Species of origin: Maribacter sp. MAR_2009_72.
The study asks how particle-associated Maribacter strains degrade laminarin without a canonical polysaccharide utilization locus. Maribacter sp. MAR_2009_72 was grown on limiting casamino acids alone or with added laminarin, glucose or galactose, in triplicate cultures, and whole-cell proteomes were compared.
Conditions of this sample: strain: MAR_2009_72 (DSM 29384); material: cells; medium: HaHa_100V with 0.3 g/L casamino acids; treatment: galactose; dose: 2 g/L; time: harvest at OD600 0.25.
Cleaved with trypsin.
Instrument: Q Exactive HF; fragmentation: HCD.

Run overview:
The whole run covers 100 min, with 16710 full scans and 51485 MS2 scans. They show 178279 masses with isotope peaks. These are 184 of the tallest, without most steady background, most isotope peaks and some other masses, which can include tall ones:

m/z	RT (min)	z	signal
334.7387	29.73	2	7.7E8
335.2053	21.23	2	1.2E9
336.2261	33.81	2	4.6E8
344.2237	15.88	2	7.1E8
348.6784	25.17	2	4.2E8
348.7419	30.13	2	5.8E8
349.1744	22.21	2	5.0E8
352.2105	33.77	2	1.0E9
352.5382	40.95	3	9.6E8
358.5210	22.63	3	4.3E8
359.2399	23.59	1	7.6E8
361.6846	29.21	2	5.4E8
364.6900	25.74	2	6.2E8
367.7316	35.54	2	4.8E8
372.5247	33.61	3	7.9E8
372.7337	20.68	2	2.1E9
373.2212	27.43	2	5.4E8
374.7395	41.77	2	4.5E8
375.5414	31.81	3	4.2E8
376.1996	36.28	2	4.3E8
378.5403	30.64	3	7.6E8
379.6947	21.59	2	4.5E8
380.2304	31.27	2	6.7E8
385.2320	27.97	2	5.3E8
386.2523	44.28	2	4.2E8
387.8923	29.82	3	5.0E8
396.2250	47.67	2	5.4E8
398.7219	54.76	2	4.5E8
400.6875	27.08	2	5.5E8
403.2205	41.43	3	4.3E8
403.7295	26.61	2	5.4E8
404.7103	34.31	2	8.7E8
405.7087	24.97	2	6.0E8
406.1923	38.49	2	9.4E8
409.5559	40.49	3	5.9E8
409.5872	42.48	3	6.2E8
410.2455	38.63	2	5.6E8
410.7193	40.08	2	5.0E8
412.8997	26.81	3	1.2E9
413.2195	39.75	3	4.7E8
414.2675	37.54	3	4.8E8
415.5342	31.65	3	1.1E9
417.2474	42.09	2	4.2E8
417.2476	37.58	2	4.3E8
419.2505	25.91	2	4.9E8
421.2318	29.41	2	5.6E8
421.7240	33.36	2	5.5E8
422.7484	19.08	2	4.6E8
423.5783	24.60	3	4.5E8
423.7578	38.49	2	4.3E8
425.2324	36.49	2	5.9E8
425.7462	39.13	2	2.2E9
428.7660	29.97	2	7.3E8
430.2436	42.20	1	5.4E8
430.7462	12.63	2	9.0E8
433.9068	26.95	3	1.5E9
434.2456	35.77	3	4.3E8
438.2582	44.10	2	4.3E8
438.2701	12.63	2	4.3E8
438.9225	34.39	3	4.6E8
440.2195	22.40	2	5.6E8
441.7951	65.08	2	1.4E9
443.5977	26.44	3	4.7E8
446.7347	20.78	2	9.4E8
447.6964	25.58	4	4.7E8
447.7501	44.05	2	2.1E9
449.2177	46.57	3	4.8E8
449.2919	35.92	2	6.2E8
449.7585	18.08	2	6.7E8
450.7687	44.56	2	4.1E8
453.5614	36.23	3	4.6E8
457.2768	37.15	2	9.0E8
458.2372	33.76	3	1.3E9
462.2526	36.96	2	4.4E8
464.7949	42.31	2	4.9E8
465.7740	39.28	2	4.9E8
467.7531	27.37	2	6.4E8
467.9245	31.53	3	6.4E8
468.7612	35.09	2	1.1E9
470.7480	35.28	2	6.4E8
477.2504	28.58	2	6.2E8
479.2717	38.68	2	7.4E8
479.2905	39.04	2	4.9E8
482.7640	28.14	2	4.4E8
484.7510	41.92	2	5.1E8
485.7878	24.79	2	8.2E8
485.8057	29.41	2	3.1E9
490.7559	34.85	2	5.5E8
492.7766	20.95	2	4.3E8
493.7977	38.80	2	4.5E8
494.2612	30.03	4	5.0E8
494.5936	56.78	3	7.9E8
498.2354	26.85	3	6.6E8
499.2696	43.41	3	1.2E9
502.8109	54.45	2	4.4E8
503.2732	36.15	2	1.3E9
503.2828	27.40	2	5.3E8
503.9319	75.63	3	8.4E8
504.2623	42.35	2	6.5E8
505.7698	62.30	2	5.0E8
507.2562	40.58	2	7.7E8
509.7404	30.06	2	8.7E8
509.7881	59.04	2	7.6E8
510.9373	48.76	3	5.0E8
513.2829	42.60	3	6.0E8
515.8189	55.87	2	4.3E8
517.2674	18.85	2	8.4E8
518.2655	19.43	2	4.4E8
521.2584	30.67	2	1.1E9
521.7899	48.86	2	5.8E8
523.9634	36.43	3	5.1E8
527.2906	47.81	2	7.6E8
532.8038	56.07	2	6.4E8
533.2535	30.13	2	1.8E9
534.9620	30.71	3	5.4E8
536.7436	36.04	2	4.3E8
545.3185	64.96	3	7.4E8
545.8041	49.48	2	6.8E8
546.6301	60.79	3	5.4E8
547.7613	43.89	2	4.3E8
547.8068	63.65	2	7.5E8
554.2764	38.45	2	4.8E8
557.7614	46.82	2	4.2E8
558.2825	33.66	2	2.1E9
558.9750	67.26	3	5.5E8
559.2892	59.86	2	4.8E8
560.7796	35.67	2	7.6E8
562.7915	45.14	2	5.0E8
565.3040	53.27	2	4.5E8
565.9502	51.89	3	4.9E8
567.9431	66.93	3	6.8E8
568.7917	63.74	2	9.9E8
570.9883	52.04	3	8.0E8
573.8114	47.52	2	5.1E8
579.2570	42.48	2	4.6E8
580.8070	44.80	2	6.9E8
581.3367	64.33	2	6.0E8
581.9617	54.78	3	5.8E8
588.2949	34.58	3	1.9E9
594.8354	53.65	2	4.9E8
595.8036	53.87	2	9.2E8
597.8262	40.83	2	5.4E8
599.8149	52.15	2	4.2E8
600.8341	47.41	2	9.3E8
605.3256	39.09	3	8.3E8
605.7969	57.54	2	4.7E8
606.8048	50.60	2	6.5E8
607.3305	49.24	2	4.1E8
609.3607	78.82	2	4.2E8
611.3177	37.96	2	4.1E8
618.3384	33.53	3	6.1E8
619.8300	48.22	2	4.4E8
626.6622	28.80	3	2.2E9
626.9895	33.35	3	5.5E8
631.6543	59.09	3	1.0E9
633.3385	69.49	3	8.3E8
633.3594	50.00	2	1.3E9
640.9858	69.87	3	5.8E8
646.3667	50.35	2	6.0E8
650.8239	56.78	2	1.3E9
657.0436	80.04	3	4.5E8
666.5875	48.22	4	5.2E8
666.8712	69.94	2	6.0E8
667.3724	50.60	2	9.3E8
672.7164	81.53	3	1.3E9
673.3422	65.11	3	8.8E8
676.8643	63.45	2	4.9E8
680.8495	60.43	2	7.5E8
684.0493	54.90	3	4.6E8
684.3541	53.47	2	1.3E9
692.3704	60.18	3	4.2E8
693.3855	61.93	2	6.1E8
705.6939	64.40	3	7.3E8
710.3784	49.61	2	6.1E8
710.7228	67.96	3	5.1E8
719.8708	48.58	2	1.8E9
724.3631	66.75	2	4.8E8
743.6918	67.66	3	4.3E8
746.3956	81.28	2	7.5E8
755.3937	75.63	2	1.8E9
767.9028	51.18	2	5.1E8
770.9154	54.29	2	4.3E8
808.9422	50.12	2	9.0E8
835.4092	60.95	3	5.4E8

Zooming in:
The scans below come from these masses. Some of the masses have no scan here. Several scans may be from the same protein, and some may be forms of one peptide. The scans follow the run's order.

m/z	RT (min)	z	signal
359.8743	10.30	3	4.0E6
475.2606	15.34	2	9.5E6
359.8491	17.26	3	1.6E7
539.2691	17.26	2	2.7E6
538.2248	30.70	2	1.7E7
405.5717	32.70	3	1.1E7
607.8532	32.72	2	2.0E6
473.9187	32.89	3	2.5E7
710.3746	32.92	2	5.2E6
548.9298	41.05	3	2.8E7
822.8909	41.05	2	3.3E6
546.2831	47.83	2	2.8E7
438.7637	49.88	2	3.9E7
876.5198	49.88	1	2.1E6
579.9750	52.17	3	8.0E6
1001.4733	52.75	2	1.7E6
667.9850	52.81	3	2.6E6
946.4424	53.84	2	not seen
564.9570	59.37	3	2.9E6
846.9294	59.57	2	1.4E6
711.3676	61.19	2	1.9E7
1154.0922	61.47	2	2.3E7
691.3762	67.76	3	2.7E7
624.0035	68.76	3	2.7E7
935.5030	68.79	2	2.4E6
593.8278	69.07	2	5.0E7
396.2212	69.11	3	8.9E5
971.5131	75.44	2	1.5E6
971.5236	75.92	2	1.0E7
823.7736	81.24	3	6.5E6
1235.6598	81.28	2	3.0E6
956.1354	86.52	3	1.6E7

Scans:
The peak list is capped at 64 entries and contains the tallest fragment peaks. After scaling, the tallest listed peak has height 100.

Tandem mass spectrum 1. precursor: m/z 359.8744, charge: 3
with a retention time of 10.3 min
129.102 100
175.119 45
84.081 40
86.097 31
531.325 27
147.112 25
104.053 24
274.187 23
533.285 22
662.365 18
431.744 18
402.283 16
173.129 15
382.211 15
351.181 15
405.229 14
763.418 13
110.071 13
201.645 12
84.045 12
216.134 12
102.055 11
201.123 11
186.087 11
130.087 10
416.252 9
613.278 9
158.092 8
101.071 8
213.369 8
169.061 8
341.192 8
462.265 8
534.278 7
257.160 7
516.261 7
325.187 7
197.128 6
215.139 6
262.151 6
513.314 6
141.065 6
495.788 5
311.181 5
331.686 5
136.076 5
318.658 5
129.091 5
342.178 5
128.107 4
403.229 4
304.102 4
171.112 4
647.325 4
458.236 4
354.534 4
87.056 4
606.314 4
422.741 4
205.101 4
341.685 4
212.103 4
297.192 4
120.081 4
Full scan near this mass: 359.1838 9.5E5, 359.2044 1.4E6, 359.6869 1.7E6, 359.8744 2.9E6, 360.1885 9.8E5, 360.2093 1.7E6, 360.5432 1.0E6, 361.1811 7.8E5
Peak assignments: 147.112 -> y1 +K | 402.283 -> y3 +VR | 201.645 -> y3++ | 531.325 -> y4 +E | 662.365 -> y5 +M | 331.686 -> y5++ | 763.418 -> y6 +T | 382.211 -> y6++ | 431.744 -> y7++ +V | 495.788 -> y8++ +K | 216.134 -> b2 +SK | 416.252 -> b4 +VT | 129.102 -> y1-H2O | 130.087 -> y1-NH3 | 513.314 -> y4-H2O | 257.160 -> y4-H2O++ | 422.741 -> y7-H2O++ | 297.192 -> b3-H2O | 516.261 -> int MEVR | 84.045 -> E-H2O immonium | 84.081 -> K-NH3 immonium | 102.055 -> E immonium | 104.053 -> M immonium
ID: SKVTMEVRK (confidence 99%)
Protein: Aspartate--tRNA ligase (aspS, A0ABY0UVU8, Maribacter dokdonensis)

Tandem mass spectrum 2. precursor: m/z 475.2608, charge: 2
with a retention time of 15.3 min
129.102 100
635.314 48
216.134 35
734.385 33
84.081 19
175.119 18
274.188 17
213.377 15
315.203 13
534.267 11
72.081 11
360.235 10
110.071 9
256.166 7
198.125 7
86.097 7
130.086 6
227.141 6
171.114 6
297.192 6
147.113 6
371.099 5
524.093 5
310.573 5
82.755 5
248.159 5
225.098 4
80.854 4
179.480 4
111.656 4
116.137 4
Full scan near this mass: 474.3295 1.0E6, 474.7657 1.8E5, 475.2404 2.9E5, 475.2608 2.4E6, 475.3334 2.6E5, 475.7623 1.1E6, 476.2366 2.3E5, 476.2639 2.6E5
Compared with scan 1, this peptide measures about 128.09 Da lighter. Recurring here: scan 1's b2. Moved by the same mass: scan 1's y3 to 274.188 (y2 here), y5 to 534.267 (y4 here), y6 to 635.314 (y5 here).
Peak assignments: 175.119 -> y1 +R | 274.188 -> y2 +V | 534.267 -> y4 +ME | 635.314 -> y5 +T | 734.385 -> y6 +V | 216.134 -> b2 +SK | 315.203 -> b3 +V | 198.125 -> b2-H2O | 297.192 -> b3-H2O | 72.081 -> V immonium | 84.081 -> K-NH3 immonium
ID: SKVTMEVR (confidence 99%)
Protein: Aspartate--tRNA ligase (aspS, A0ABY0UVU8, Maribacter dokdonensis)

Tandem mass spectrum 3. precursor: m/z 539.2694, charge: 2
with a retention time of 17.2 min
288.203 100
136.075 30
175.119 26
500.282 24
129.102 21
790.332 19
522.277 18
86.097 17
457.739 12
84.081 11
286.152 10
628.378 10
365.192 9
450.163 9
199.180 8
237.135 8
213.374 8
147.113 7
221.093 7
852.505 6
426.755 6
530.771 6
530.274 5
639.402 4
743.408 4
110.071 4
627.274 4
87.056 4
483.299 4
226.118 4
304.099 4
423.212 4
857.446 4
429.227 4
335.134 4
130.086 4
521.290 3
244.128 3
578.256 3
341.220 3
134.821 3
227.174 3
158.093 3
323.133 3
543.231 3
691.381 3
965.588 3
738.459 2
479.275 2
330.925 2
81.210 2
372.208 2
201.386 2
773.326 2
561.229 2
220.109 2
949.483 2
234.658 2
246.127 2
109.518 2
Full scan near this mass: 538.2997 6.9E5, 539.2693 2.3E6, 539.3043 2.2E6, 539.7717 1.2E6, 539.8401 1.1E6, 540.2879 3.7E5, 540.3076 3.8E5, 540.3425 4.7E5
Peak assignments: 175.119 -> y1 +R | 288.203 -> y2 +I | 500.282 -> y4 +PD | 628.378 -> y5 +K | 743.408 -> y6 +D | 372.208 -> y6++ | 857.446 -> y7 +N | 429.227 -> y7++ | 457.739 -> y8++ +G | 221.093 -> b2 +YG | 335.134 -> b3 +N | 450.163 -> b4 +D | 578.256 -> b5 +K | 790.332 -> b7 +PD | 158.093 -> y1-NH3 | 561.229 -> b5-NH3 | 244.128 -> int DK | 84.081 -> K-NH3 immonium | 86.097 -> L/I immonium | 87.056 -> N immonium | 136.075 -> Y immonium
ID: YGNDKPDIR (confidence 99%)
Protein: Aspartate--tRNA ligase (aspS, A0ABY0UVU8, Maribacter dokdonensis)

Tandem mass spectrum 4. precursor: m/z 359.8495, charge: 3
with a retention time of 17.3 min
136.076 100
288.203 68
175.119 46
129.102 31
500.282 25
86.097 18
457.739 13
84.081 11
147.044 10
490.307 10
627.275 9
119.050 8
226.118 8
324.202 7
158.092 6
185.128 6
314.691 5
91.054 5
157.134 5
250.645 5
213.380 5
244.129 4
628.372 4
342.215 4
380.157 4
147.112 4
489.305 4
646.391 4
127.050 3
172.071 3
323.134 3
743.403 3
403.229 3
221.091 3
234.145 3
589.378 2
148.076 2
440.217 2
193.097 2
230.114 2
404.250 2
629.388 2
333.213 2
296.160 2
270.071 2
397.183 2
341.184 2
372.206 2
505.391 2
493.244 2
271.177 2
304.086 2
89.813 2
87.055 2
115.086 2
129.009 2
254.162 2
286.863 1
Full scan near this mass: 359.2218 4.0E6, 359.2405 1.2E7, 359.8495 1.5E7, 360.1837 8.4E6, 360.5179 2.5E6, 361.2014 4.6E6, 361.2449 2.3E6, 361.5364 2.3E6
The same neutral mass as scan 3, at another charge and at about the same time. Shared peaks include that scan's b2, y1, y2, y4, y5, y6, y6++ and y8++.
Peak assignments: 175.119 -> y1 +R | 288.203 -> y2 +I | 403.229 -> y3 +D | 500.282 -> y4 +P | 250.645 -> y4++ | 628.372 -> y5 +K | 314.691 -> y5++ | 743.403 -> y6 +D | 372.206 -> y6++ | 457.739 -> y8++ +GN | 221.091 -> b2 +YG | 158.092 -> y1-NH3 | 271.177 -> y2-NH3 | 193.097 -> a2 | 172.071 -> int GN | 244.129 -> int DK | 341.184 -> int DKP | 84.081 -> K-NH3 immonium | 86.097 -> L/I immonium | 87.055 -> N immonium | 136.076 -> Y immonium
ID: YGNDKPDIR (confidence 99%)
Protein: Aspartate--tRNA ligase (aspS, A0ABY0UVU8, Maribacter dokdonensis)

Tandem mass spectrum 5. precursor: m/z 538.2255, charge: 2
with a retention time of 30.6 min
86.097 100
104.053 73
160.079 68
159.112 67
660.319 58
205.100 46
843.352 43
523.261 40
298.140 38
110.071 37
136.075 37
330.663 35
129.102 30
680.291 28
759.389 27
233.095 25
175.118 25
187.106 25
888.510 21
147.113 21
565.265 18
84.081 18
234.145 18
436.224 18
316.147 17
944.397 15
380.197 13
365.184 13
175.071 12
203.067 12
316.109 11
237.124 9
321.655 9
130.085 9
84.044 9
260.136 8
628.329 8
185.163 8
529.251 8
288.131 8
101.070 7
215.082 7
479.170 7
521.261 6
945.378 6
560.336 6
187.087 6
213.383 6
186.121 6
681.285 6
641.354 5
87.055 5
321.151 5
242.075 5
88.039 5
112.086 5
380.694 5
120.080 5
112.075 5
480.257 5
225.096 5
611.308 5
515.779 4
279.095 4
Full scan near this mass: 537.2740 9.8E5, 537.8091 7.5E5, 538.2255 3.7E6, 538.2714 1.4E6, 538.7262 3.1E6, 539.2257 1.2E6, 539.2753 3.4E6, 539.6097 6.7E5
Peak assignments: 147.113 -> y1 +K | 234.145 -> y2 +S | 365.184 -> y3 +M | 436.224 -> y4 +A | 565.265 -> y5 +E | 680.291 -> y6 +D | 843.352 -> y7 +Y | 944.397 -> y8 +T | 233.095 -> b2 +MT | 129.102 -> y1-H2O | 130.085 -> y1-NH3 | 215.082 -> b2-H2O | 205.100 -> a2 | 84.044 -> E-H2O immonium | 84.081 -> K-NH3 immonium | 88.039 -> D immonium | 104.053 -> M immonium | 136.075 -> Y immonium
ID: MTYDEAMSK (confidence 99%)
Protein: Aspartate--tRNA ligase (aspS, A0ABY0UVU8, Maribacter dokdonensis)

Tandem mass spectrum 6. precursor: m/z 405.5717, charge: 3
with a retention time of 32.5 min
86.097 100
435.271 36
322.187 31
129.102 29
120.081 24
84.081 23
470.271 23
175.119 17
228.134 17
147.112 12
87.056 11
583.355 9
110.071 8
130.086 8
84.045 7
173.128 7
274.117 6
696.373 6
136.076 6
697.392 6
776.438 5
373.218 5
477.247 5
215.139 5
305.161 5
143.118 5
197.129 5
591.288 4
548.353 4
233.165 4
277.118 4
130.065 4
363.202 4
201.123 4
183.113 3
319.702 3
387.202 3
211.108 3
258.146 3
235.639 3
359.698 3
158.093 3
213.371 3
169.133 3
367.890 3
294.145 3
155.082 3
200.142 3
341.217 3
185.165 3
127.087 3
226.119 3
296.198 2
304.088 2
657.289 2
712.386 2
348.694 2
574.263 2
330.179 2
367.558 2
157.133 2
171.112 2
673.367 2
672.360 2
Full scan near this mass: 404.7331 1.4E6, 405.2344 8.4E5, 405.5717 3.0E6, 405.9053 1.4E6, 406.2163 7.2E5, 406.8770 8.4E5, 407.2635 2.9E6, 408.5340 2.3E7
Peak assignments: 175.119 -> y1 +R | 322.187 -> y2 +F | 435.271 -> y3 +I | 548.353 -> y4 +L | 776.438 -> y6 +NN | 367.558 -> y9+++ +PVK | 158.093 -> y1-NH3 | 305.161 -> y2-NH3 | 294.145 -> b3-NH3 | 87.056 -> a1 | 169.133 -> int PV-CO | 197.129 -> int PV | 228.134 -> int NL | 341.217 -> int NLI | 470.271 -> int KNNL | 84.081 -> K-NH3 immonium | 86.097 -> L/I immonium | 120.081 -> F immonium
ID: NPVKNNLIFR (confidence 85%)
Protein: a variant or close relative of Aspartate--tRNA ligase (aspS, A0ABY0UVU8, Maribacter dokdonensis)

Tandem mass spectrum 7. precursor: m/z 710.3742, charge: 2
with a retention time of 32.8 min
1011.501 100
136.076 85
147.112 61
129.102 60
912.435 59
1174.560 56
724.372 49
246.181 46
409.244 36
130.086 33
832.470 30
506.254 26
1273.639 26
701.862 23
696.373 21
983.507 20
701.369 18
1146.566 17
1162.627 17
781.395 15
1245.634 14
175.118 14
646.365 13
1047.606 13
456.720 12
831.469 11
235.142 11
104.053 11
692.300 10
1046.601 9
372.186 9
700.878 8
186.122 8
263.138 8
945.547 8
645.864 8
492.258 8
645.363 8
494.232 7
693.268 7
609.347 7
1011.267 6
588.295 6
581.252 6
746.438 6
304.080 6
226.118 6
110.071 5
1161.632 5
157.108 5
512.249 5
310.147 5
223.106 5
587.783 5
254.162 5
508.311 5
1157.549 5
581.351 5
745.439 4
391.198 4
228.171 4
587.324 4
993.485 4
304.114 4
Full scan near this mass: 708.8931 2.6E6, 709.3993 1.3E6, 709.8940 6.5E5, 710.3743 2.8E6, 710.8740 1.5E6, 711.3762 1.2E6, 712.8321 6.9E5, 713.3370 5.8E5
Peak assignments: 147.112 -> y1 +K | 246.181 -> y2 +V | 409.244 -> y3 +Y | 508.311 -> y4 +V | 696.373 -> y6 +GM | 254.162 -> b2 +RP | 609.347 -> b6 | 724.372 -> b7 +N[Deamidated] | 781.395 -> b8 +G | 391.198 -> b8++ | 912.435 -> b9 +M | 456.720 -> b9++ | 1011.501 -> b10 +V | 506.254 -> b10++ | 1174.560 -> b11 +Y | 587.783 -> b11++ | 1273.639 -> b12 +V | 129.102 -> y1-H2O | 130.086 -> y1-NH3 | 228.171 -> y2-H2O | 993.485 -> b10-H2O | 1157.549 -> b11-NH3 | 581.351 -> a6 | 983.507 -> a10 | 1146.566 -> a11 | 1245.634 -> a12 | 701.369 -> precursor-H2O++ | 701.862 -> precursor-NH3++ | 226.118 -> int PQ | 235.142 -> int VY-CO | 263.138 -> int VY | 104.053 -> M immonium | 136.076 -> Y immonium
ID: RPQVGAN[Deamidated]GMVYVK (confidence 99%)
Protein: Aspartate--tRNA ligase (aspS, A0ABY0UVU8, Maribacter dokdonensis)

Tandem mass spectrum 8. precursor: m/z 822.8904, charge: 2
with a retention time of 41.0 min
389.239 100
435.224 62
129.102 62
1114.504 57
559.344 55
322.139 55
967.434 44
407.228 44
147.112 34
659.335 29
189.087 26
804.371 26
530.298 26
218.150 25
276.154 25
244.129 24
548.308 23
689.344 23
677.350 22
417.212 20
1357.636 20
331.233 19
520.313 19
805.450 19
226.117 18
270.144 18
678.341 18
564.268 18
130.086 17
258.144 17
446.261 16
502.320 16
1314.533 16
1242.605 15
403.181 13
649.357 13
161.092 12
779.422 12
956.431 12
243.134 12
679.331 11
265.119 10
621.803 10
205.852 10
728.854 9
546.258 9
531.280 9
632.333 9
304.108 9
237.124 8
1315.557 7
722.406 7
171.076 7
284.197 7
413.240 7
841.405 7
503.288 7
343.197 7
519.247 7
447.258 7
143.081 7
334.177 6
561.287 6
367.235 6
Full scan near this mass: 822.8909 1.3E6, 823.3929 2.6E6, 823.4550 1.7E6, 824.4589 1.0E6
Peak assignments: 147.112 -> y1 +K | 218.150 -> y2 +A | 331.233 -> y3 +L | 446.261 -> y4 +D | 561.287 -> y5 +D | 689.344 -> y6 +Q | 804.371 -> y7 +D | 967.434 -> y8 +Y | 1114.504 -> y9 +F | 1242.605 -> y10 +K | 621.803 -> y10++ | 1357.636 -> y11 +D | 728.854 -> y12++ +V | 189.087 -> b2 +ST | 403.181 -> b4 +VD | 531.280 -> b5 +K | 678.341 -> b6 +F | 841.405 -> b7 +Y | 956.431 -> b8 +D | 1314.533 -> b11 +QDD | 129.102 -> y1-H2O | 130.086 -> y1-NH3 | 171.076 -> b2-H2O | 270.144 -> b3-H2O | 161.092 -> a2 | 343.197 -> int VDK
ID: STVDKFYDQDDLAK (confidence 99%)
Protein: Aspartate--tRNA ligase (aspS, A0ABY0UVU8, Maribacter dokdonensis)

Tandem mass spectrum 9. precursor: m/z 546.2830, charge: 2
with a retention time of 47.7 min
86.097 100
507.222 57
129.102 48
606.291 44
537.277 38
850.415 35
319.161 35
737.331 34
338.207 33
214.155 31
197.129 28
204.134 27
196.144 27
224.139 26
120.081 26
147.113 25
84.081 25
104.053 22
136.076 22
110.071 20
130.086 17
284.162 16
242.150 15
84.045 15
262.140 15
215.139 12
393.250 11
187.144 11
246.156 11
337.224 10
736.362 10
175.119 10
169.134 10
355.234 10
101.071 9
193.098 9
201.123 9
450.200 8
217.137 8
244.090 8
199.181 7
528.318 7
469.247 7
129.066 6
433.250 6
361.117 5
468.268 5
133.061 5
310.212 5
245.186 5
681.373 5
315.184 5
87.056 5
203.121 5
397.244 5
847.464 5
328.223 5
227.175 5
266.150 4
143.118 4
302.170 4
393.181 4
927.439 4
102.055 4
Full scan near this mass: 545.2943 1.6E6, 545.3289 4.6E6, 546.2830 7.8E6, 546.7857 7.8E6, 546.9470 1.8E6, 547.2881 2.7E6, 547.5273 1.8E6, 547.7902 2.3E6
Peak assignments: 147.113 -> y1 +K | 262.140 -> y2 +D | 393.181 -> y3 +M | 450.200 -> y4 +G | 507.222 -> y5 +G | 606.291 -> y6 +V | 737.331 -> y7 +M | 850.415 -> y8 +L | 242.150 -> b2 +QL | 355.234 -> b3 +L | 129.102 -> y1-H2O | 130.086 -> y1-NH3 | 224.139 -> b2-H2O | 337.224 -> b3-H2O | 338.207 -> b3-NH3 | 468.268 -> b4-H2O | 469.247 -> b4-NH3 | 681.373 -> b7-H2O | 927.439 -> b9-H2O | 101.071 -> a1 | 214.155 -> a2 | 537.277 -> precursor-H2O++ | 199.181 -> int LL-CO | 227.175 -> int LL | 361.117 -> int GGMD | 84.045 -> Q-NH3 immonium | 84.081 -> K-NH3 immonium | 86.097 -> L/I immonium | 104.053 -> M immonium
ID: QLLMVGGMDK (confidence 99%)
Protein: a variant or close relative of Aspartate--tRNA ligase (aspS, A0ABY0UVU8, Maribacter dokdonensis)

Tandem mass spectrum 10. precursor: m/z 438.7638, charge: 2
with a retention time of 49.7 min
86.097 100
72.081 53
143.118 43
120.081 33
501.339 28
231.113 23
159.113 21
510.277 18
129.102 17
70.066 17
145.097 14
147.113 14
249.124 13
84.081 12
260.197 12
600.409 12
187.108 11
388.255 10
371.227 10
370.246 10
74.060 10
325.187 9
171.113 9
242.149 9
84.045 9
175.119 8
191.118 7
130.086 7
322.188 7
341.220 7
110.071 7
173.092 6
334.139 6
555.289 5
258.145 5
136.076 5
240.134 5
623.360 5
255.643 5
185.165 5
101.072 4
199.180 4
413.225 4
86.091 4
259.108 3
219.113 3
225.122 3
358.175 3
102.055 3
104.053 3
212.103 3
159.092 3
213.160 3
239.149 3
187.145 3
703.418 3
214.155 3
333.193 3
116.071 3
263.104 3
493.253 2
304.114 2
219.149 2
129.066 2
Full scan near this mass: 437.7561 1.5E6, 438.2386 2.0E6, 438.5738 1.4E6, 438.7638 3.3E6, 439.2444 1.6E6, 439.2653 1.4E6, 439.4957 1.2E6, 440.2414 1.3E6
Peak assignments: 147.113 -> y1 +K | 260.197 -> y2 +I | 388.255 -> y3 +Q | 501.339 -> y4 +I | 600.409 -> y5 +V | 129.102 -> y1-H2O | 130.086 -> y1-NH3 | 370.246 -> y3-H2O | 371.227 -> y3-NH3 | 259.108 -> b2-H2O | 358.175 -> b3-H2O | 102.055 -> a1 | 249.124 -> a2 | 185.165 -> int VI-CO | 213.160 -> int VI | 214.155 -> int IQ-CO | 242.149 -> int IQ | 341.220 -> int VIQ | 72.081 -> V immonium | 84.045 -> E-H2O immonium | 84.081 -> K-NH3 immonium | 86.097 -> L/I immonium | 101.072 -> Q immonium | 120.081 -> F immonium
ID: EFVIQIK (confidence 95%)
Protein: Aspartate--tRNA ligase (aspS, A0ABY0UVU8, Maribacter dokdonensis)

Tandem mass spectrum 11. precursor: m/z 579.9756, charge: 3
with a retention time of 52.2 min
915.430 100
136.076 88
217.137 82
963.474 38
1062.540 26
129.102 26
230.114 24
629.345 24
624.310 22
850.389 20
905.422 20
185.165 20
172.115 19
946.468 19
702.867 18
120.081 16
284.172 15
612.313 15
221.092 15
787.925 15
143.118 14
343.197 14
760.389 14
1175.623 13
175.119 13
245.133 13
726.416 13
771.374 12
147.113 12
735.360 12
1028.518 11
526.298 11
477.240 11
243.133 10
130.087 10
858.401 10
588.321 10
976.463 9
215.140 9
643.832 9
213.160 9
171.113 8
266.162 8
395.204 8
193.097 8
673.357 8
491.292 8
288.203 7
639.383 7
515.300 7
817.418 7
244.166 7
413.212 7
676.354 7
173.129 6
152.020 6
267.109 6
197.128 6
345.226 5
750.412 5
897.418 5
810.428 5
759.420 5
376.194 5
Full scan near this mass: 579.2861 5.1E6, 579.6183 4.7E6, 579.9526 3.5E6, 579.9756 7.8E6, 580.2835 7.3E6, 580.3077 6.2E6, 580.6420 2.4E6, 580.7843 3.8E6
Peak assignments: 147.113 -> y1 +K | 491.292 -> y4 +RTS | 735.360 -> y6 +ED | 850.389 -> y7 +D | 963.474 -> y8 +L | 1062.540 -> y9 +V | 1175.623 -> y10 +L | 588.321 -> y10++ | 702.867 -> y12++ +TQ | 759.420 -> y13++ +I | 787.925 -> y14++ +G | 221.092 -> b2 +YG | 129.102 -> y1-H2O | 130.087 -> y1-NH3 | 643.832 -> y11-NH3++ | 750.412 -> y13-H2O++ | 193.097 -> a2 | 343.197 -> int ITQ | 136.076 -> Y immonium
ID: YGITQLVLDEDRTSK (confidence 90%)
Protein: Aspartate--tRNA ligase (aspS, A0ABY0UVU8, Maribacter dokdonensis)

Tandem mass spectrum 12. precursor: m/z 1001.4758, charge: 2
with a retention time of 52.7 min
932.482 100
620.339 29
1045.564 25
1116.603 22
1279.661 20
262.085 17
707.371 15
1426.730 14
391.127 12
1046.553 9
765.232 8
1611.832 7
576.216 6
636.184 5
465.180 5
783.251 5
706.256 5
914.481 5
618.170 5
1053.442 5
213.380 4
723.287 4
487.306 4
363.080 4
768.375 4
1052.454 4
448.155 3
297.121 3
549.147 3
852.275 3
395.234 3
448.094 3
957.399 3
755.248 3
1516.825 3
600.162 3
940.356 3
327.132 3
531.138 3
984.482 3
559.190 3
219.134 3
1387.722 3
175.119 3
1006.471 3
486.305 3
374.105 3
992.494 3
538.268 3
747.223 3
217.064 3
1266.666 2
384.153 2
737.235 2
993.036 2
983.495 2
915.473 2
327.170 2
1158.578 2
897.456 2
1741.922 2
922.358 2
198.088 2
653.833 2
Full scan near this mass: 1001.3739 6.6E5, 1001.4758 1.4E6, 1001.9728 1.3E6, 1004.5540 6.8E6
Peak assignments: 395.234 -> y3 +TFK | 620.339 -> y5 +PQ | 707.371 -> y6 +S | 932.482 -> y8 +PQ | 1045.564 -> y9 +L | 1116.603 -> y10 +A | 1279.661 -> y11 +Y | 1426.730 -> y12 +F | 1611.832 -> y14 +GQ | 262.085 -> b2 +M[Oxidation]N | 391.127 -> b3 +E | 448.155 -> b4 +G | 576.216 -> b5 +Q | 723.287 -> b6 +F | 914.481 -> y8-H2O | 198.088 -> b2-CH4SO | 327.132 -> b3-CH4SO | 374.105 -> b3-NH3 | 384.153 -> b4-CH4SO | 559.190 -> b5-NH3 | 706.256 -> b6-NH3 | 940.356 -> b8-NH3 | 1052.454 -> b9-H2O | 1053.442 -> b9-NH3
ID: M[Oxidation]NEGQFYALPQSPQTFK (confidence 99%)
Protein: Aspartate--tRNA ligase (aspS, A0ABY0UVU8, Maribacter dokdonensis)

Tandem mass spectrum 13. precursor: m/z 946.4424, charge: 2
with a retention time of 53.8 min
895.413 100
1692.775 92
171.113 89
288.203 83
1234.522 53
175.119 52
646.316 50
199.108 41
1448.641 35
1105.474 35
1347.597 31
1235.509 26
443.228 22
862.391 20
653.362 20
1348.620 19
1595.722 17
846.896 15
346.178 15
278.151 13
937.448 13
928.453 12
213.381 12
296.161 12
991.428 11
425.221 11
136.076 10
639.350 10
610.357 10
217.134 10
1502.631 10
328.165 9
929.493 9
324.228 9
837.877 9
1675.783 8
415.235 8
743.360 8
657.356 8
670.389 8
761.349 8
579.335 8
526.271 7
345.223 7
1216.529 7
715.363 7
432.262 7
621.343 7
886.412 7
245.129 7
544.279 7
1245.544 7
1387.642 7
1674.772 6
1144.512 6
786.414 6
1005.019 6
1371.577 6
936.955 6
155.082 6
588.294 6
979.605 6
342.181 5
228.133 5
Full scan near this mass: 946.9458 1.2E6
Peak assignments: 175.119 -> y1 +R | 288.203 -> y2 +L | 646.316 -> y6 | 761.349 -> y7 +D | 862.391 -> y8 +T | 991.428 -> y9 +E | 1105.474 -> y10 +N | 1234.522 -> y11 +E | 1347.597 -> y12 +I | 1448.641 -> y13 +T | 1595.722 -> y14 +F | 1692.775 -> y15 +P | 846.896 -> y15++ | 895.413 -> y16++ +P | 199.108 -> b2 +TP | 296.161 -> b3 +P | 443.228 -> b4 +F | 544.279 -> b5 +T | 657.356 -> b6 +I | 786.414 -> b7 +E | 1245.544 -> b11 | 1216.529 -> y11-H2O | 1674.772 -> y15-H2O | 837.877 -> y15-H2O++ | 886.412 -> y16-H2O++ | 278.151 -> b3-H2O | 425.221 -> b4-H2O | 526.271 -> b5-H2O | 639.350 -> b6-H2O | 171.113 -> a2 | 415.235 -> a4 | 217.134 -> int PF-CO | 245.129 -> int PF | 328.165 -> int PFT-H2O | 342.181 -> int PPF | 346.178 -> int PFT | 1675.783 -> y15-H2O isotope
ID: TPPFTIENETDGGEDLR with an M+1 precursor (confidence 99%)
Protein: Aspartate--tRNA ligase (aspS, A0ABY0UVU8, Maribacter dokdonensis)

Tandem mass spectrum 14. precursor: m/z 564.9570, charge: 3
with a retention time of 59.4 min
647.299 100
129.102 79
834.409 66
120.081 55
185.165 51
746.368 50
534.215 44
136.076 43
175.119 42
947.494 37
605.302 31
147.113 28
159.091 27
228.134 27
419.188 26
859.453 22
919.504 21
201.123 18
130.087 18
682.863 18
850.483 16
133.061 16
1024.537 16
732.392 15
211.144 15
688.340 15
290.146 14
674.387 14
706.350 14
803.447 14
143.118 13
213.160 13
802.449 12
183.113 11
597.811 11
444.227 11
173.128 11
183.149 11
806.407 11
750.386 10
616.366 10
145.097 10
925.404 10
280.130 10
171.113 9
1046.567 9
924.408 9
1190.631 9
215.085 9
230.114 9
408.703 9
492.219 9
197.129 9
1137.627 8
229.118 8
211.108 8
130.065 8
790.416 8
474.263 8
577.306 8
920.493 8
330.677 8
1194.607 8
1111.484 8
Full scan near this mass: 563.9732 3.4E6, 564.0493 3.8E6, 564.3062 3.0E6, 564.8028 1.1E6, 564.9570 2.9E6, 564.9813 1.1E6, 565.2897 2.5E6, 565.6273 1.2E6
Peak assignments: 175.119 -> y1 +R | 290.146 -> y2 +D | 419.188 -> y3 +E | 534.215 -> y4 +D | 647.299 -> y5 +L | 746.368 -> y6 +V | 859.453 -> y7 +L | 492.219 -> b4 | 605.302 -> b5 +I | 706.350 -> b6 +T | 834.409 -> b7 +Q | 947.494 -> b8 +L | 1046.567 -> b9 +V | 688.340 -> b6-H2O | 408.703 -> b7-H2O++ | 577.306 -> a5 | 919.504 -> a8 | 143.118 -> int GI-CO | 171.113 -> int GI | 185.165 -> int LV-CO | 201.123 -> int LD-CO | 213.160 -> int LV | 229.118 -> int LD | 230.114 -> int TQ | 136.076 -> Y immonium
ID: DRYGITQLVLDEDR (confidence 99%)
Protein: Aspartate--tRNA ligase (aspS, A0ABY0UVU8, Maribacter dokdonensis)

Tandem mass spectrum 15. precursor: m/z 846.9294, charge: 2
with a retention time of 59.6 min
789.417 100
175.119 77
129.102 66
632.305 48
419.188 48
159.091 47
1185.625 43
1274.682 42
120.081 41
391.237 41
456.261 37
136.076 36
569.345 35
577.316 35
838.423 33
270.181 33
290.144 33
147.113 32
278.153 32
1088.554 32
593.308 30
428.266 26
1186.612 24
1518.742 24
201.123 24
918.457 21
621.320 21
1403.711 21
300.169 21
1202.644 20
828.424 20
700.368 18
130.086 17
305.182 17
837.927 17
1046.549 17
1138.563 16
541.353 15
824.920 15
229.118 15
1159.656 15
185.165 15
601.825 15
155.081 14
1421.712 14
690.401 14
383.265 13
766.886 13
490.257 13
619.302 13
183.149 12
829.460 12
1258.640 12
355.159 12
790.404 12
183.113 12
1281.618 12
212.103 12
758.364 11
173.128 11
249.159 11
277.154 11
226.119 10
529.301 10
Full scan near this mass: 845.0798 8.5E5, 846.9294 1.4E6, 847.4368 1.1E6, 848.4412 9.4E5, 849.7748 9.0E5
The same neutral mass as scan 14, in a different charge state and at about the same time. The peaks in common include scan 14's b9, y1, y2 and y3.
Peak assignments: 175.119 -> y1 +R | 290.144 -> y2 +D | 419.188 -> y3 +E | 1088.554 -> y9 | 1258.640 -> y11 +GI | 1421.712 -> y12 +Y | 789.417 -> y13++ +R | 1046.549 -> b9 | 1159.656 -> b10 +L | 1274.682 -> b11 +D | 1403.711 -> b12 +E | 1518.742 -> b13 +D | 621.320 -> y11-NH3++ | 837.927 -> precursor-H2O++ | 838.423 -> precursor-NH3++ | 136.076 -> Y immonium
ID: DRYGITQLVLDEDR (confidence 99%)
Protein: Aspartate--tRNA ligase (aspS, A0ABY0UVU8, Maribacter dokdonensis)

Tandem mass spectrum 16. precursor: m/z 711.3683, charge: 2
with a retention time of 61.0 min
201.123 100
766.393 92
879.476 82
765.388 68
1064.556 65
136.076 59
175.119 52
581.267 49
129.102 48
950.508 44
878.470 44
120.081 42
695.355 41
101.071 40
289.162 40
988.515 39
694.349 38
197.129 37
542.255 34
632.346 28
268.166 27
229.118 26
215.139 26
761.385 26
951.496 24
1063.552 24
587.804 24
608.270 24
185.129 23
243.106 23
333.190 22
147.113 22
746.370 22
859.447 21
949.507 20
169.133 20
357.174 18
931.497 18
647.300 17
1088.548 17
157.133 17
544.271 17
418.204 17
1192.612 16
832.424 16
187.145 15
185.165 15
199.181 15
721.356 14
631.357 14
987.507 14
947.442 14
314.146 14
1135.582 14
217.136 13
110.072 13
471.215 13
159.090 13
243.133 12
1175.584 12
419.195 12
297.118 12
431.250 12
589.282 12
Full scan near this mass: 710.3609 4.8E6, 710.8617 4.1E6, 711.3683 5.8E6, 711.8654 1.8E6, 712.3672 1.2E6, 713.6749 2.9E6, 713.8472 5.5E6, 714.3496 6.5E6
Against scan 15, this peptide measures about 271.12 Da lighter. The peaks in common include scan 15's y1, y3 and y9. Shifted by that mass: scan 15's y11 to 987.507 (y8 here).
Peak assignments: 175.119 -> y1 +R | 419.195 -> y3 +ED | 647.300 -> y5 +LD | 746.370 -> y6 +V | 859.447 -> y7 +L | 987.507 -> y8 +Q | 1088.548 -> y9 +T | 101.071 -> Q immonium | 136.076 -> Y immonium
ID: YGITQLVLDEDR (confidence 90%)
Protein: Aspartate--tRNA ligase (aspS, A0ABY0UVU8, Maribacter dokdonensis)

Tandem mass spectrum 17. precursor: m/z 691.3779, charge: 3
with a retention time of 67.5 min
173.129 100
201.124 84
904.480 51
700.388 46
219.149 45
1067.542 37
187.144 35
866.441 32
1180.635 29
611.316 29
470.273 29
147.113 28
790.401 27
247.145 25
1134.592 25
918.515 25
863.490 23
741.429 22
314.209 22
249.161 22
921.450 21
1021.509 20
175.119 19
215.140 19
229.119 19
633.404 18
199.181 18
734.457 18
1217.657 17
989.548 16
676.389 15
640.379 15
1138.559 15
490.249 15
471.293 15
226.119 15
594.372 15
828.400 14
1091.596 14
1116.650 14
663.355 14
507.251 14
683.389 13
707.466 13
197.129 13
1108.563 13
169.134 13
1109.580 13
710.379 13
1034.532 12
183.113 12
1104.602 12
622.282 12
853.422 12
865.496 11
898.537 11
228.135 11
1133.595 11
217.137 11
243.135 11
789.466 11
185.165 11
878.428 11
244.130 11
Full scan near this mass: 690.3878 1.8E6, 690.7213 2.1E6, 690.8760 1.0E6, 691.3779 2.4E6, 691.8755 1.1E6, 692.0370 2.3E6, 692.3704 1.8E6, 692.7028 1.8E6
Peak assignments: 147.113 -> y1 +K | 187.144 -> y3++ +LI | 633.404 -> y5 +PY | 734.457 -> y6 +T | 863.490 -> y7 +E | 1091.596 -> y9 +EV | 676.389 -> y11++ +FI | 866.441 -> b8 | 1108.563 -> b10 +IE
ID: KFLSGEGFIEVETPYLIK with an M+2 precursor (confidence 80%)
Protein: Aspartate--tRNA ligase (aspS, A0ABY0UVU8, Maribacter dokdonensis), if the peptide is right

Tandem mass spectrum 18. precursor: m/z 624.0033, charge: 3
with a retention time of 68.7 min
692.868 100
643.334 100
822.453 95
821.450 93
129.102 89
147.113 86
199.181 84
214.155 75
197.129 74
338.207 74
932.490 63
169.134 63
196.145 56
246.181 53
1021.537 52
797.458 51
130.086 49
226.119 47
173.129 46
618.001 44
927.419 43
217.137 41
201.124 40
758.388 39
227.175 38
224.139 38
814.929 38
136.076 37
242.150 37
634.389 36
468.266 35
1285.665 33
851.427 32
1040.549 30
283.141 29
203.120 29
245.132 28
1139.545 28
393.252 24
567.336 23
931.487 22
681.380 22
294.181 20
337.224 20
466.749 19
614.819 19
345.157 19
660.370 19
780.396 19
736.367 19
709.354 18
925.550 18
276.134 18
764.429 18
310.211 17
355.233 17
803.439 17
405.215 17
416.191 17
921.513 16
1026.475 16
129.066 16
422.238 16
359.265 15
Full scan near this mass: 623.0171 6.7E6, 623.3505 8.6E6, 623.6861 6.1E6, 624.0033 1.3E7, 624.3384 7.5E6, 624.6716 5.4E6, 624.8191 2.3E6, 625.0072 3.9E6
Relative to scan 9, this peptide measures about 778.44 Da heavier. Recurring here: scan 9's b2, b3 and y1. Moved by the same mass: that scan's y5 to 1285.665 (y11 here).
Peak assignments: 147.113 -> y1 +K | 246.181 -> y2 +V | 359.265 -> y3 +I | 634.389 -> y5 +FQ | 797.458 -> y6 +Y | 925.550 -> y7 +K | 614.819 -> y10++ +GMD | 1285.665 -> y11 +G | 643.334 -> y11++ | 692.868 -> y12++ +V | 758.388 -> y13++ +M | 814.929 -> y14++ +L | 242.150 -> b2 +QL | 355.233 -> b3 +L | 129.102 -> y1-H2O | 130.086 -> y1-NH3 | 224.139 -> b2-H2O | 337.224 -> b3-H2O | 338.207 -> b3-NH3 | 468.266 -> b4-H2O | 567.336 -> b5-H2O | 681.380 -> b7-H2O | 214.155 -> a2 | 618.001 -> precursor-H2O+++ | 199.181 -> int LL-CO | 217.137 -> int LM-CO | 227.175 -> int LL | 245.132 -> int LM | 276.134 -> int FQ | 345.157 -> int MVGG | 136.076 -> Y immonium
ID: QLLMVGGMDKYFQIVK (confidence 99%)
Protein: a variant or close relative of Aspartate--tRNA ligase (aspS, A0ABY0UVU8, Maribacter dokdonensis)

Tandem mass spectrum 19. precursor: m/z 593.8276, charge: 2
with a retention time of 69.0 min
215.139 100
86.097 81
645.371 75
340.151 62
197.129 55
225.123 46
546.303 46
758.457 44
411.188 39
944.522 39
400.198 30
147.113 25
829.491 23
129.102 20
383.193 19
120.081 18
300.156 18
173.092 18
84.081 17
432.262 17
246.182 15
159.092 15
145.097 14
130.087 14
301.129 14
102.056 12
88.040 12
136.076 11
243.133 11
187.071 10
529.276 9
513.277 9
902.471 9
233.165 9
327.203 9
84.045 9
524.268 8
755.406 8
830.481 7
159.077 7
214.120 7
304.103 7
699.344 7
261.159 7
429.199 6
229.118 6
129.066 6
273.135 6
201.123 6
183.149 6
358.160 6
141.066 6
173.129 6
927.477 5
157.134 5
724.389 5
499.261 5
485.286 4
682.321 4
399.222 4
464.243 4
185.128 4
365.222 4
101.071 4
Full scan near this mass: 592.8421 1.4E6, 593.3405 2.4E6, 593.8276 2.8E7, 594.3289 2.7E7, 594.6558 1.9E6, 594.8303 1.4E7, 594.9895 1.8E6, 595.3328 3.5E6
Peak assignments: 147.113 -> y1 +K | 246.182 -> y2 +V | 432.262 -> y3 +W | 546.303 -> y4 +N | 645.371 -> y5 +V | 758.457 -> y6 +L | 829.491 -> y7 +A | 944.522 -> y8 +D | 243.133 -> b2 +EL | 358.160 -> b3 +D | 429.199 -> b4 +A | 129.102 -> y1-H2O | 130.087 -> y1-NH3 | 529.276 -> y4-NH3 | 225.123 -> b2-H2O | 340.151 -> b3-H2O | 411.188 -> b4-H2O | 524.268 -> b5-H2O | 102.056 -> a1 | 215.139 -> a2 | 157.134 -> int AL-CO | 159.077 -> int DA-CO | 185.128 -> int AL | 187.071 -> int DA | 201.123 -> int LD-CO | 214.120 -> int VN | 229.118 -> int LD | 273.135 -> int NW-CO | 300.156 -> int LDA | 301.129 -> int NW | 327.203 -> int LVN | 399.222 -> int DALV | 400.198 -> int VNW | 84.045 -> E-H2O immonium | 84.081 -> K-NH3 immonium | 86.097 -> L/I immonium | 88.040 -> D immonium | 159.092 -> W immonium
ID: ELDALVNWVK (confidence 99%)
Protein: Aspartate--tRNA ligase (aspS, A0ABY0UVU8, Maribacter dokdonensis)

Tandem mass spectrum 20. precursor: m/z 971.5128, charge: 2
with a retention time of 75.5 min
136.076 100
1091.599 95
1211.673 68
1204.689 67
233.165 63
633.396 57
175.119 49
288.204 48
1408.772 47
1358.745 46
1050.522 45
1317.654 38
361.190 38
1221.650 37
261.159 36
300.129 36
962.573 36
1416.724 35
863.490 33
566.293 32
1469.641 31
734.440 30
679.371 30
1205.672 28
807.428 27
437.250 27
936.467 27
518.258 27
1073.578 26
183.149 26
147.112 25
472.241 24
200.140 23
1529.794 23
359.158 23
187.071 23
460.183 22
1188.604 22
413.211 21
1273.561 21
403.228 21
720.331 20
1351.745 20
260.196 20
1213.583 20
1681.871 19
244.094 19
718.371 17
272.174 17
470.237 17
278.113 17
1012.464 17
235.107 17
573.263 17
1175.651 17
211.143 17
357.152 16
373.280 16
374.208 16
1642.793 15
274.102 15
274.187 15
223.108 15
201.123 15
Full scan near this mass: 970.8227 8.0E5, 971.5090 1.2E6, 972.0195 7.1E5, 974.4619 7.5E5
Peak assignments: 147.112 -> y1 +K | 260.196 -> y2 +I | 373.280 -> y3 +L | 633.396 -> y5 +PY | 734.440 -> y6 +T | 863.490 -> y7 +E | 1091.599 -> y9 +EV | 1204.689 -> y10 +I | 1351.745 -> y11 +F | 1408.772 -> y12 +G | 1681.871 -> y15 +SGE | 261.159 -> b2 +FL | 1073.578 -> y9-H2O | 573.263 -> b6-H2O | 720.331 -> b7-H2O | 233.165 -> a2 | 244.094 -> int GEG | 274.102 -> int SGE | 374.208 -> int PYL | 136.076 -> Y immonium
ID: FLSGEGFIEVETPYLIK (confidence 99%)
Protein: Aspartate--tRNA ligase (aspS, A0ABY0UVU8, Maribacter dokdonensis)

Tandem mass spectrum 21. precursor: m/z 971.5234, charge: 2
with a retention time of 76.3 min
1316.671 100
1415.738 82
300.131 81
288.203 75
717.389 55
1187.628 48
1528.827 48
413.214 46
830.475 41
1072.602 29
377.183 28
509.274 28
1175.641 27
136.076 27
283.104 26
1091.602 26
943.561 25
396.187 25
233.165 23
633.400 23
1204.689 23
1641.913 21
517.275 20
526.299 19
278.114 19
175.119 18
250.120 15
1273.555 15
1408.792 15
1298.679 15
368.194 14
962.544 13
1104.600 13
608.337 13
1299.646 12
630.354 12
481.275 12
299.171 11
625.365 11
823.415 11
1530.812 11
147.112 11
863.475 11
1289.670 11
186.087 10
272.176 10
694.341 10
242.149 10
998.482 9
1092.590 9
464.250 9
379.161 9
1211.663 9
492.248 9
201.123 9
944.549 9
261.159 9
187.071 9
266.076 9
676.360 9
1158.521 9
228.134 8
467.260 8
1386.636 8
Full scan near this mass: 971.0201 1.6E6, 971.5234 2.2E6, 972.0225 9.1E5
Peak assignments: 175.119 -> y1 +R | 288.203 -> y2 +L | 517.275 -> y4 +ND | 630.354 -> y5 +I | 717.389 -> y6 +S | 830.475 -> y7 +L | 943.561 -> y8 +I | 1072.602 -> y9 +E | 1187.628 -> y10 +D | 1316.671 -> y11 +E | 1415.738 -> y12 +V | 1528.827 -> y13 +L | 1641.913 -> y14 +L | 300.131 -> b3 +NGQ | 413.214 -> b4 +L | 526.299 -> b5 +L | 625.365 -> b6 +V | 998.482 -> b9 +EDE | 1299.646 -> y11-NH3 | 283.104 -> b3-NH3 | 396.187 -> b4-NH3 | 509.274 -> b5-NH3 | 608.337 -> b6-NH3 | 186.087 -> int GQ | 201.123 -> int LS | 228.134 -> int IN | 242.149 -> int QL | 299.171 -> int GQL
ID: NGQLLVEDEILSINDLR with an M+1 precursor (confidence 90%)

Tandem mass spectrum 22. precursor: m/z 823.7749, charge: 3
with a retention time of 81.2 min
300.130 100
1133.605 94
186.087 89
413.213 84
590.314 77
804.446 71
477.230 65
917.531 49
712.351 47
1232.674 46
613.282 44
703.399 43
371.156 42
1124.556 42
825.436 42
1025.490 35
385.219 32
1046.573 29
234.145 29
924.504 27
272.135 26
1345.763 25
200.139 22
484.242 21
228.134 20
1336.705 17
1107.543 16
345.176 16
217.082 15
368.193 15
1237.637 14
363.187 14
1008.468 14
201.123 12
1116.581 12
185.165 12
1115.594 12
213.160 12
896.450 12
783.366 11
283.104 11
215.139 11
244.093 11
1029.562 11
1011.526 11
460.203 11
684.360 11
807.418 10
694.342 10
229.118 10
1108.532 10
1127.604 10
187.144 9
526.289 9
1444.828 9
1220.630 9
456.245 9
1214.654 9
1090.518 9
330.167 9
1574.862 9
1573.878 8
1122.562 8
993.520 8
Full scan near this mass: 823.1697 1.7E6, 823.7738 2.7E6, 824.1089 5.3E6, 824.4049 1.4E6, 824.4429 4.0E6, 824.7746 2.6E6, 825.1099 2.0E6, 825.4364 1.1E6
Peak assignments: 234.145 -> y2 +SK | 363.187 -> y3 +E | 477.230 -> y4 +N | 590.314 -> y5 +L | 703.399 -> y6 +I | 804.446 -> y7 +T | 917.531 -> y8 +L | 1046.573 -> y9 +E | 1133.605 -> y10 +S | 1232.674 -> y11 +V | 1345.763 -> y12 +L | 1444.828 -> y13 +V | 1573.878 -> y14 +E | 186.087 -> b2 +NA | 300.130 -> b3 +N | 413.213 -> b4 +I | 783.366 -> b8 | 896.450 -> b9 +I | 1025.490 -> b10 +E | 1124.556 -> b11 +V | 1237.637 -> b12 +L | 1336.705 -> b13 +V | 345.176 -> y3-H2O | 460.203 -> y4-NH3 | 1115.594 -> y10-H2O | 1116.581 -> y10-NH3 | 1214.654 -> y11-H2O | 283.104 -> b3-NH3 | 1008.468 -> b10-NH3 | 272.135 -> a3 | 385.219 -> a4 | 185.165 -> int VL-CO | 187.144 -> int LT-CO | 200.139 -> int NI-CO | 201.123 -> int N[Deamidated]I-CO | 213.160 -> int VL | 215.139 -> int LT | 217.082 -> int SE | 228.134 -> int NI | 229.118 -> int N[Deamidated]I | 244.093 -> int NE | 330.167 -> int SEL | 371.156 -> int PTGN[Deamidated] | 484.242 -> int PTGN[Deamidated]I | 613.282 -> int PTGN[Deamidated]IE
ID: NANIPTGN[Deamidated]IEVLVSELTILNESK (confidence 90%)
Protein: Aspartate--tRNA ligase (aspS, A0ABY0UVU8, Maribacter dokdonensis)

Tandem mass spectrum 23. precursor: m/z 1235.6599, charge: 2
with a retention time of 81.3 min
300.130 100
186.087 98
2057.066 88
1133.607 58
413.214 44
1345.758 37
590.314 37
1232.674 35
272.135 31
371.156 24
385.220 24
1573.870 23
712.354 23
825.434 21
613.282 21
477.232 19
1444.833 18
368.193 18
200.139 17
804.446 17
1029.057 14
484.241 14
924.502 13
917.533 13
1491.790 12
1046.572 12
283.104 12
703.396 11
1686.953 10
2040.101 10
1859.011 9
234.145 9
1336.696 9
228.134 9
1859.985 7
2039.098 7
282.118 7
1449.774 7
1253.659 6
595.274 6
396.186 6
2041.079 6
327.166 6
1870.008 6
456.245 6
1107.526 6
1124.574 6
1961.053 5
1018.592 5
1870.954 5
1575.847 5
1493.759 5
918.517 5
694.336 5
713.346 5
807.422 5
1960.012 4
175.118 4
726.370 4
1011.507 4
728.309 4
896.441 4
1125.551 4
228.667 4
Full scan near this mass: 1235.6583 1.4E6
Peak assignments: 234.145 -> y2 +SK | 477.232 -> y4 +NE | 590.314 -> y5 +L | 703.396 -> y6 +I | 804.446 -> y7 +T | 917.533 -> y8 +L | 1046.572 -> y9 +E | 1133.607 -> y10 +S | 1232.674 -> y11 +V | 1345.758 -> y12 +L | 1444.833 -> y13 +V | 1573.870 -> y14 +E | 1686.953 -> y15 +I | 1859.011 -> y17 +GN[Deamidated] | 1029.057 -> y19++ +PT | 186.087 -> b2 +NA | 300.130 -> b3 +N | 413.214 -> b4 +I | 896.441 -> b9 | 2039.098 -> y19-H2O | 282.118 -> b3-H2O | 283.104 -> b3-NH3 | 396.186 -> b4-NH3 | 1107.526 -> b11-NH3 | 272.135 -> a3 | 385.220 -> a4 | 200.139 -> int NI-CO | 228.134 -> int NI | 371.156 -> int PTGN[Deamidated] | 484.241 -> int PTGN[Deamidated]I | 613.282 -> int PTGN[Deamidated]IE | 2040.101 -> y19-H2O isotope
ID: NANIPTGN[Deamidated]IEVLVSELTILNESK with an M+1 precursor (confidence 90%)
Protein: Aspartate--tRNA ligase (aspS, A0ABY0UVU8, Maribacter dokdonensis)

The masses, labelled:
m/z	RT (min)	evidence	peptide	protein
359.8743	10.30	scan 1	SKVTMEVRK	aspS
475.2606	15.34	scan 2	SKVTMEVR	aspS
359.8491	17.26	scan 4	YGNDKPDIR	aspS
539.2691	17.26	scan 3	YGNDKPDIR	aspS
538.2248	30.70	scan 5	MTYDEAMSK	aspS
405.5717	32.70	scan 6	NPVKNNLIFR	a variant or close relative of aspS
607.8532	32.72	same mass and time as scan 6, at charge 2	NPVKNNLIFR	a variant or close relative of aspS
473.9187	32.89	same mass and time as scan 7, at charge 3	RPQVGAN[Deamidated]GMVYVK	aspS
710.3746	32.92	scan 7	RPQVGAN[Deamidated]GMVYVK	aspS
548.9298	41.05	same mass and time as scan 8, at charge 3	STVDKFYDQDDLAK	aspS
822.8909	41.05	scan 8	STVDKFYDQDDLAK	aspS
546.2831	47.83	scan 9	QLLMVGGMDK	a variant or close relative of aspS
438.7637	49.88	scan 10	EFVIQIK	aspS
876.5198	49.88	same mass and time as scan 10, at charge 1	EFVIQIK	aspS
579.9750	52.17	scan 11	YGITQLVLDEDRTSK	aspS
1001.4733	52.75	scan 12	M[Oxidation]NEGQFYALPQSPQTFK	aspS
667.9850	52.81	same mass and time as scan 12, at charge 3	M[Oxidation]NEGQFYALPQSPQTFK	aspS
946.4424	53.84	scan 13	TPPFTIENETDGGEDLR with an M+1 precursor	aspS
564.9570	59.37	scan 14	DRYGITQLVLDEDR	aspS
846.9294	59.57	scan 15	DRYGITQLVLDEDR	aspS
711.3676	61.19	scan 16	YGITQLVLDEDR	aspS
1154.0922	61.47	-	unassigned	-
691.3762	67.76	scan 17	KFLSGEGFIEVETPYLIK with an M+2 precursor (uncertain)	aspS, if the peptide is right
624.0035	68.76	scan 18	QLLMVGGMDKYFQIVK	a variant or close relative of aspS
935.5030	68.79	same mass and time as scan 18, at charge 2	QLLMVGGMDKYFQIVK	a variant or close relative of aspS
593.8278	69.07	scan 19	ELDALVNWVK	aspS
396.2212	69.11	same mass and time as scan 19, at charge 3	ELDALVNWVK	aspS
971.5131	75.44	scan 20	FLSGEGFIEVETPYLIK	aspS
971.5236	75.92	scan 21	NGQLLVEDEILSINDLR with an M+1 precursor	-
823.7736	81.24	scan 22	NANIPTGN[Deamidated]IEVLVSELTILNESK	aspS
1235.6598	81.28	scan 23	NANIPTGN[Deamidated]IEVLVSELTILNESK with an M+1 precursor	aspS
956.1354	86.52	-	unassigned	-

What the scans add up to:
- Scans 1, 2, 3, 4, 5, 6, 7, 8, 9, 10, 11, 12, 13, 14, 15, 16, 18, 19, 20, 22 and 23: 18 peptides of Aspartate--tRNA ligase (aspS, A0ABY0UVU8, Maribacter dokdonensis) or of its close relatives. Scan 17 may belong here too.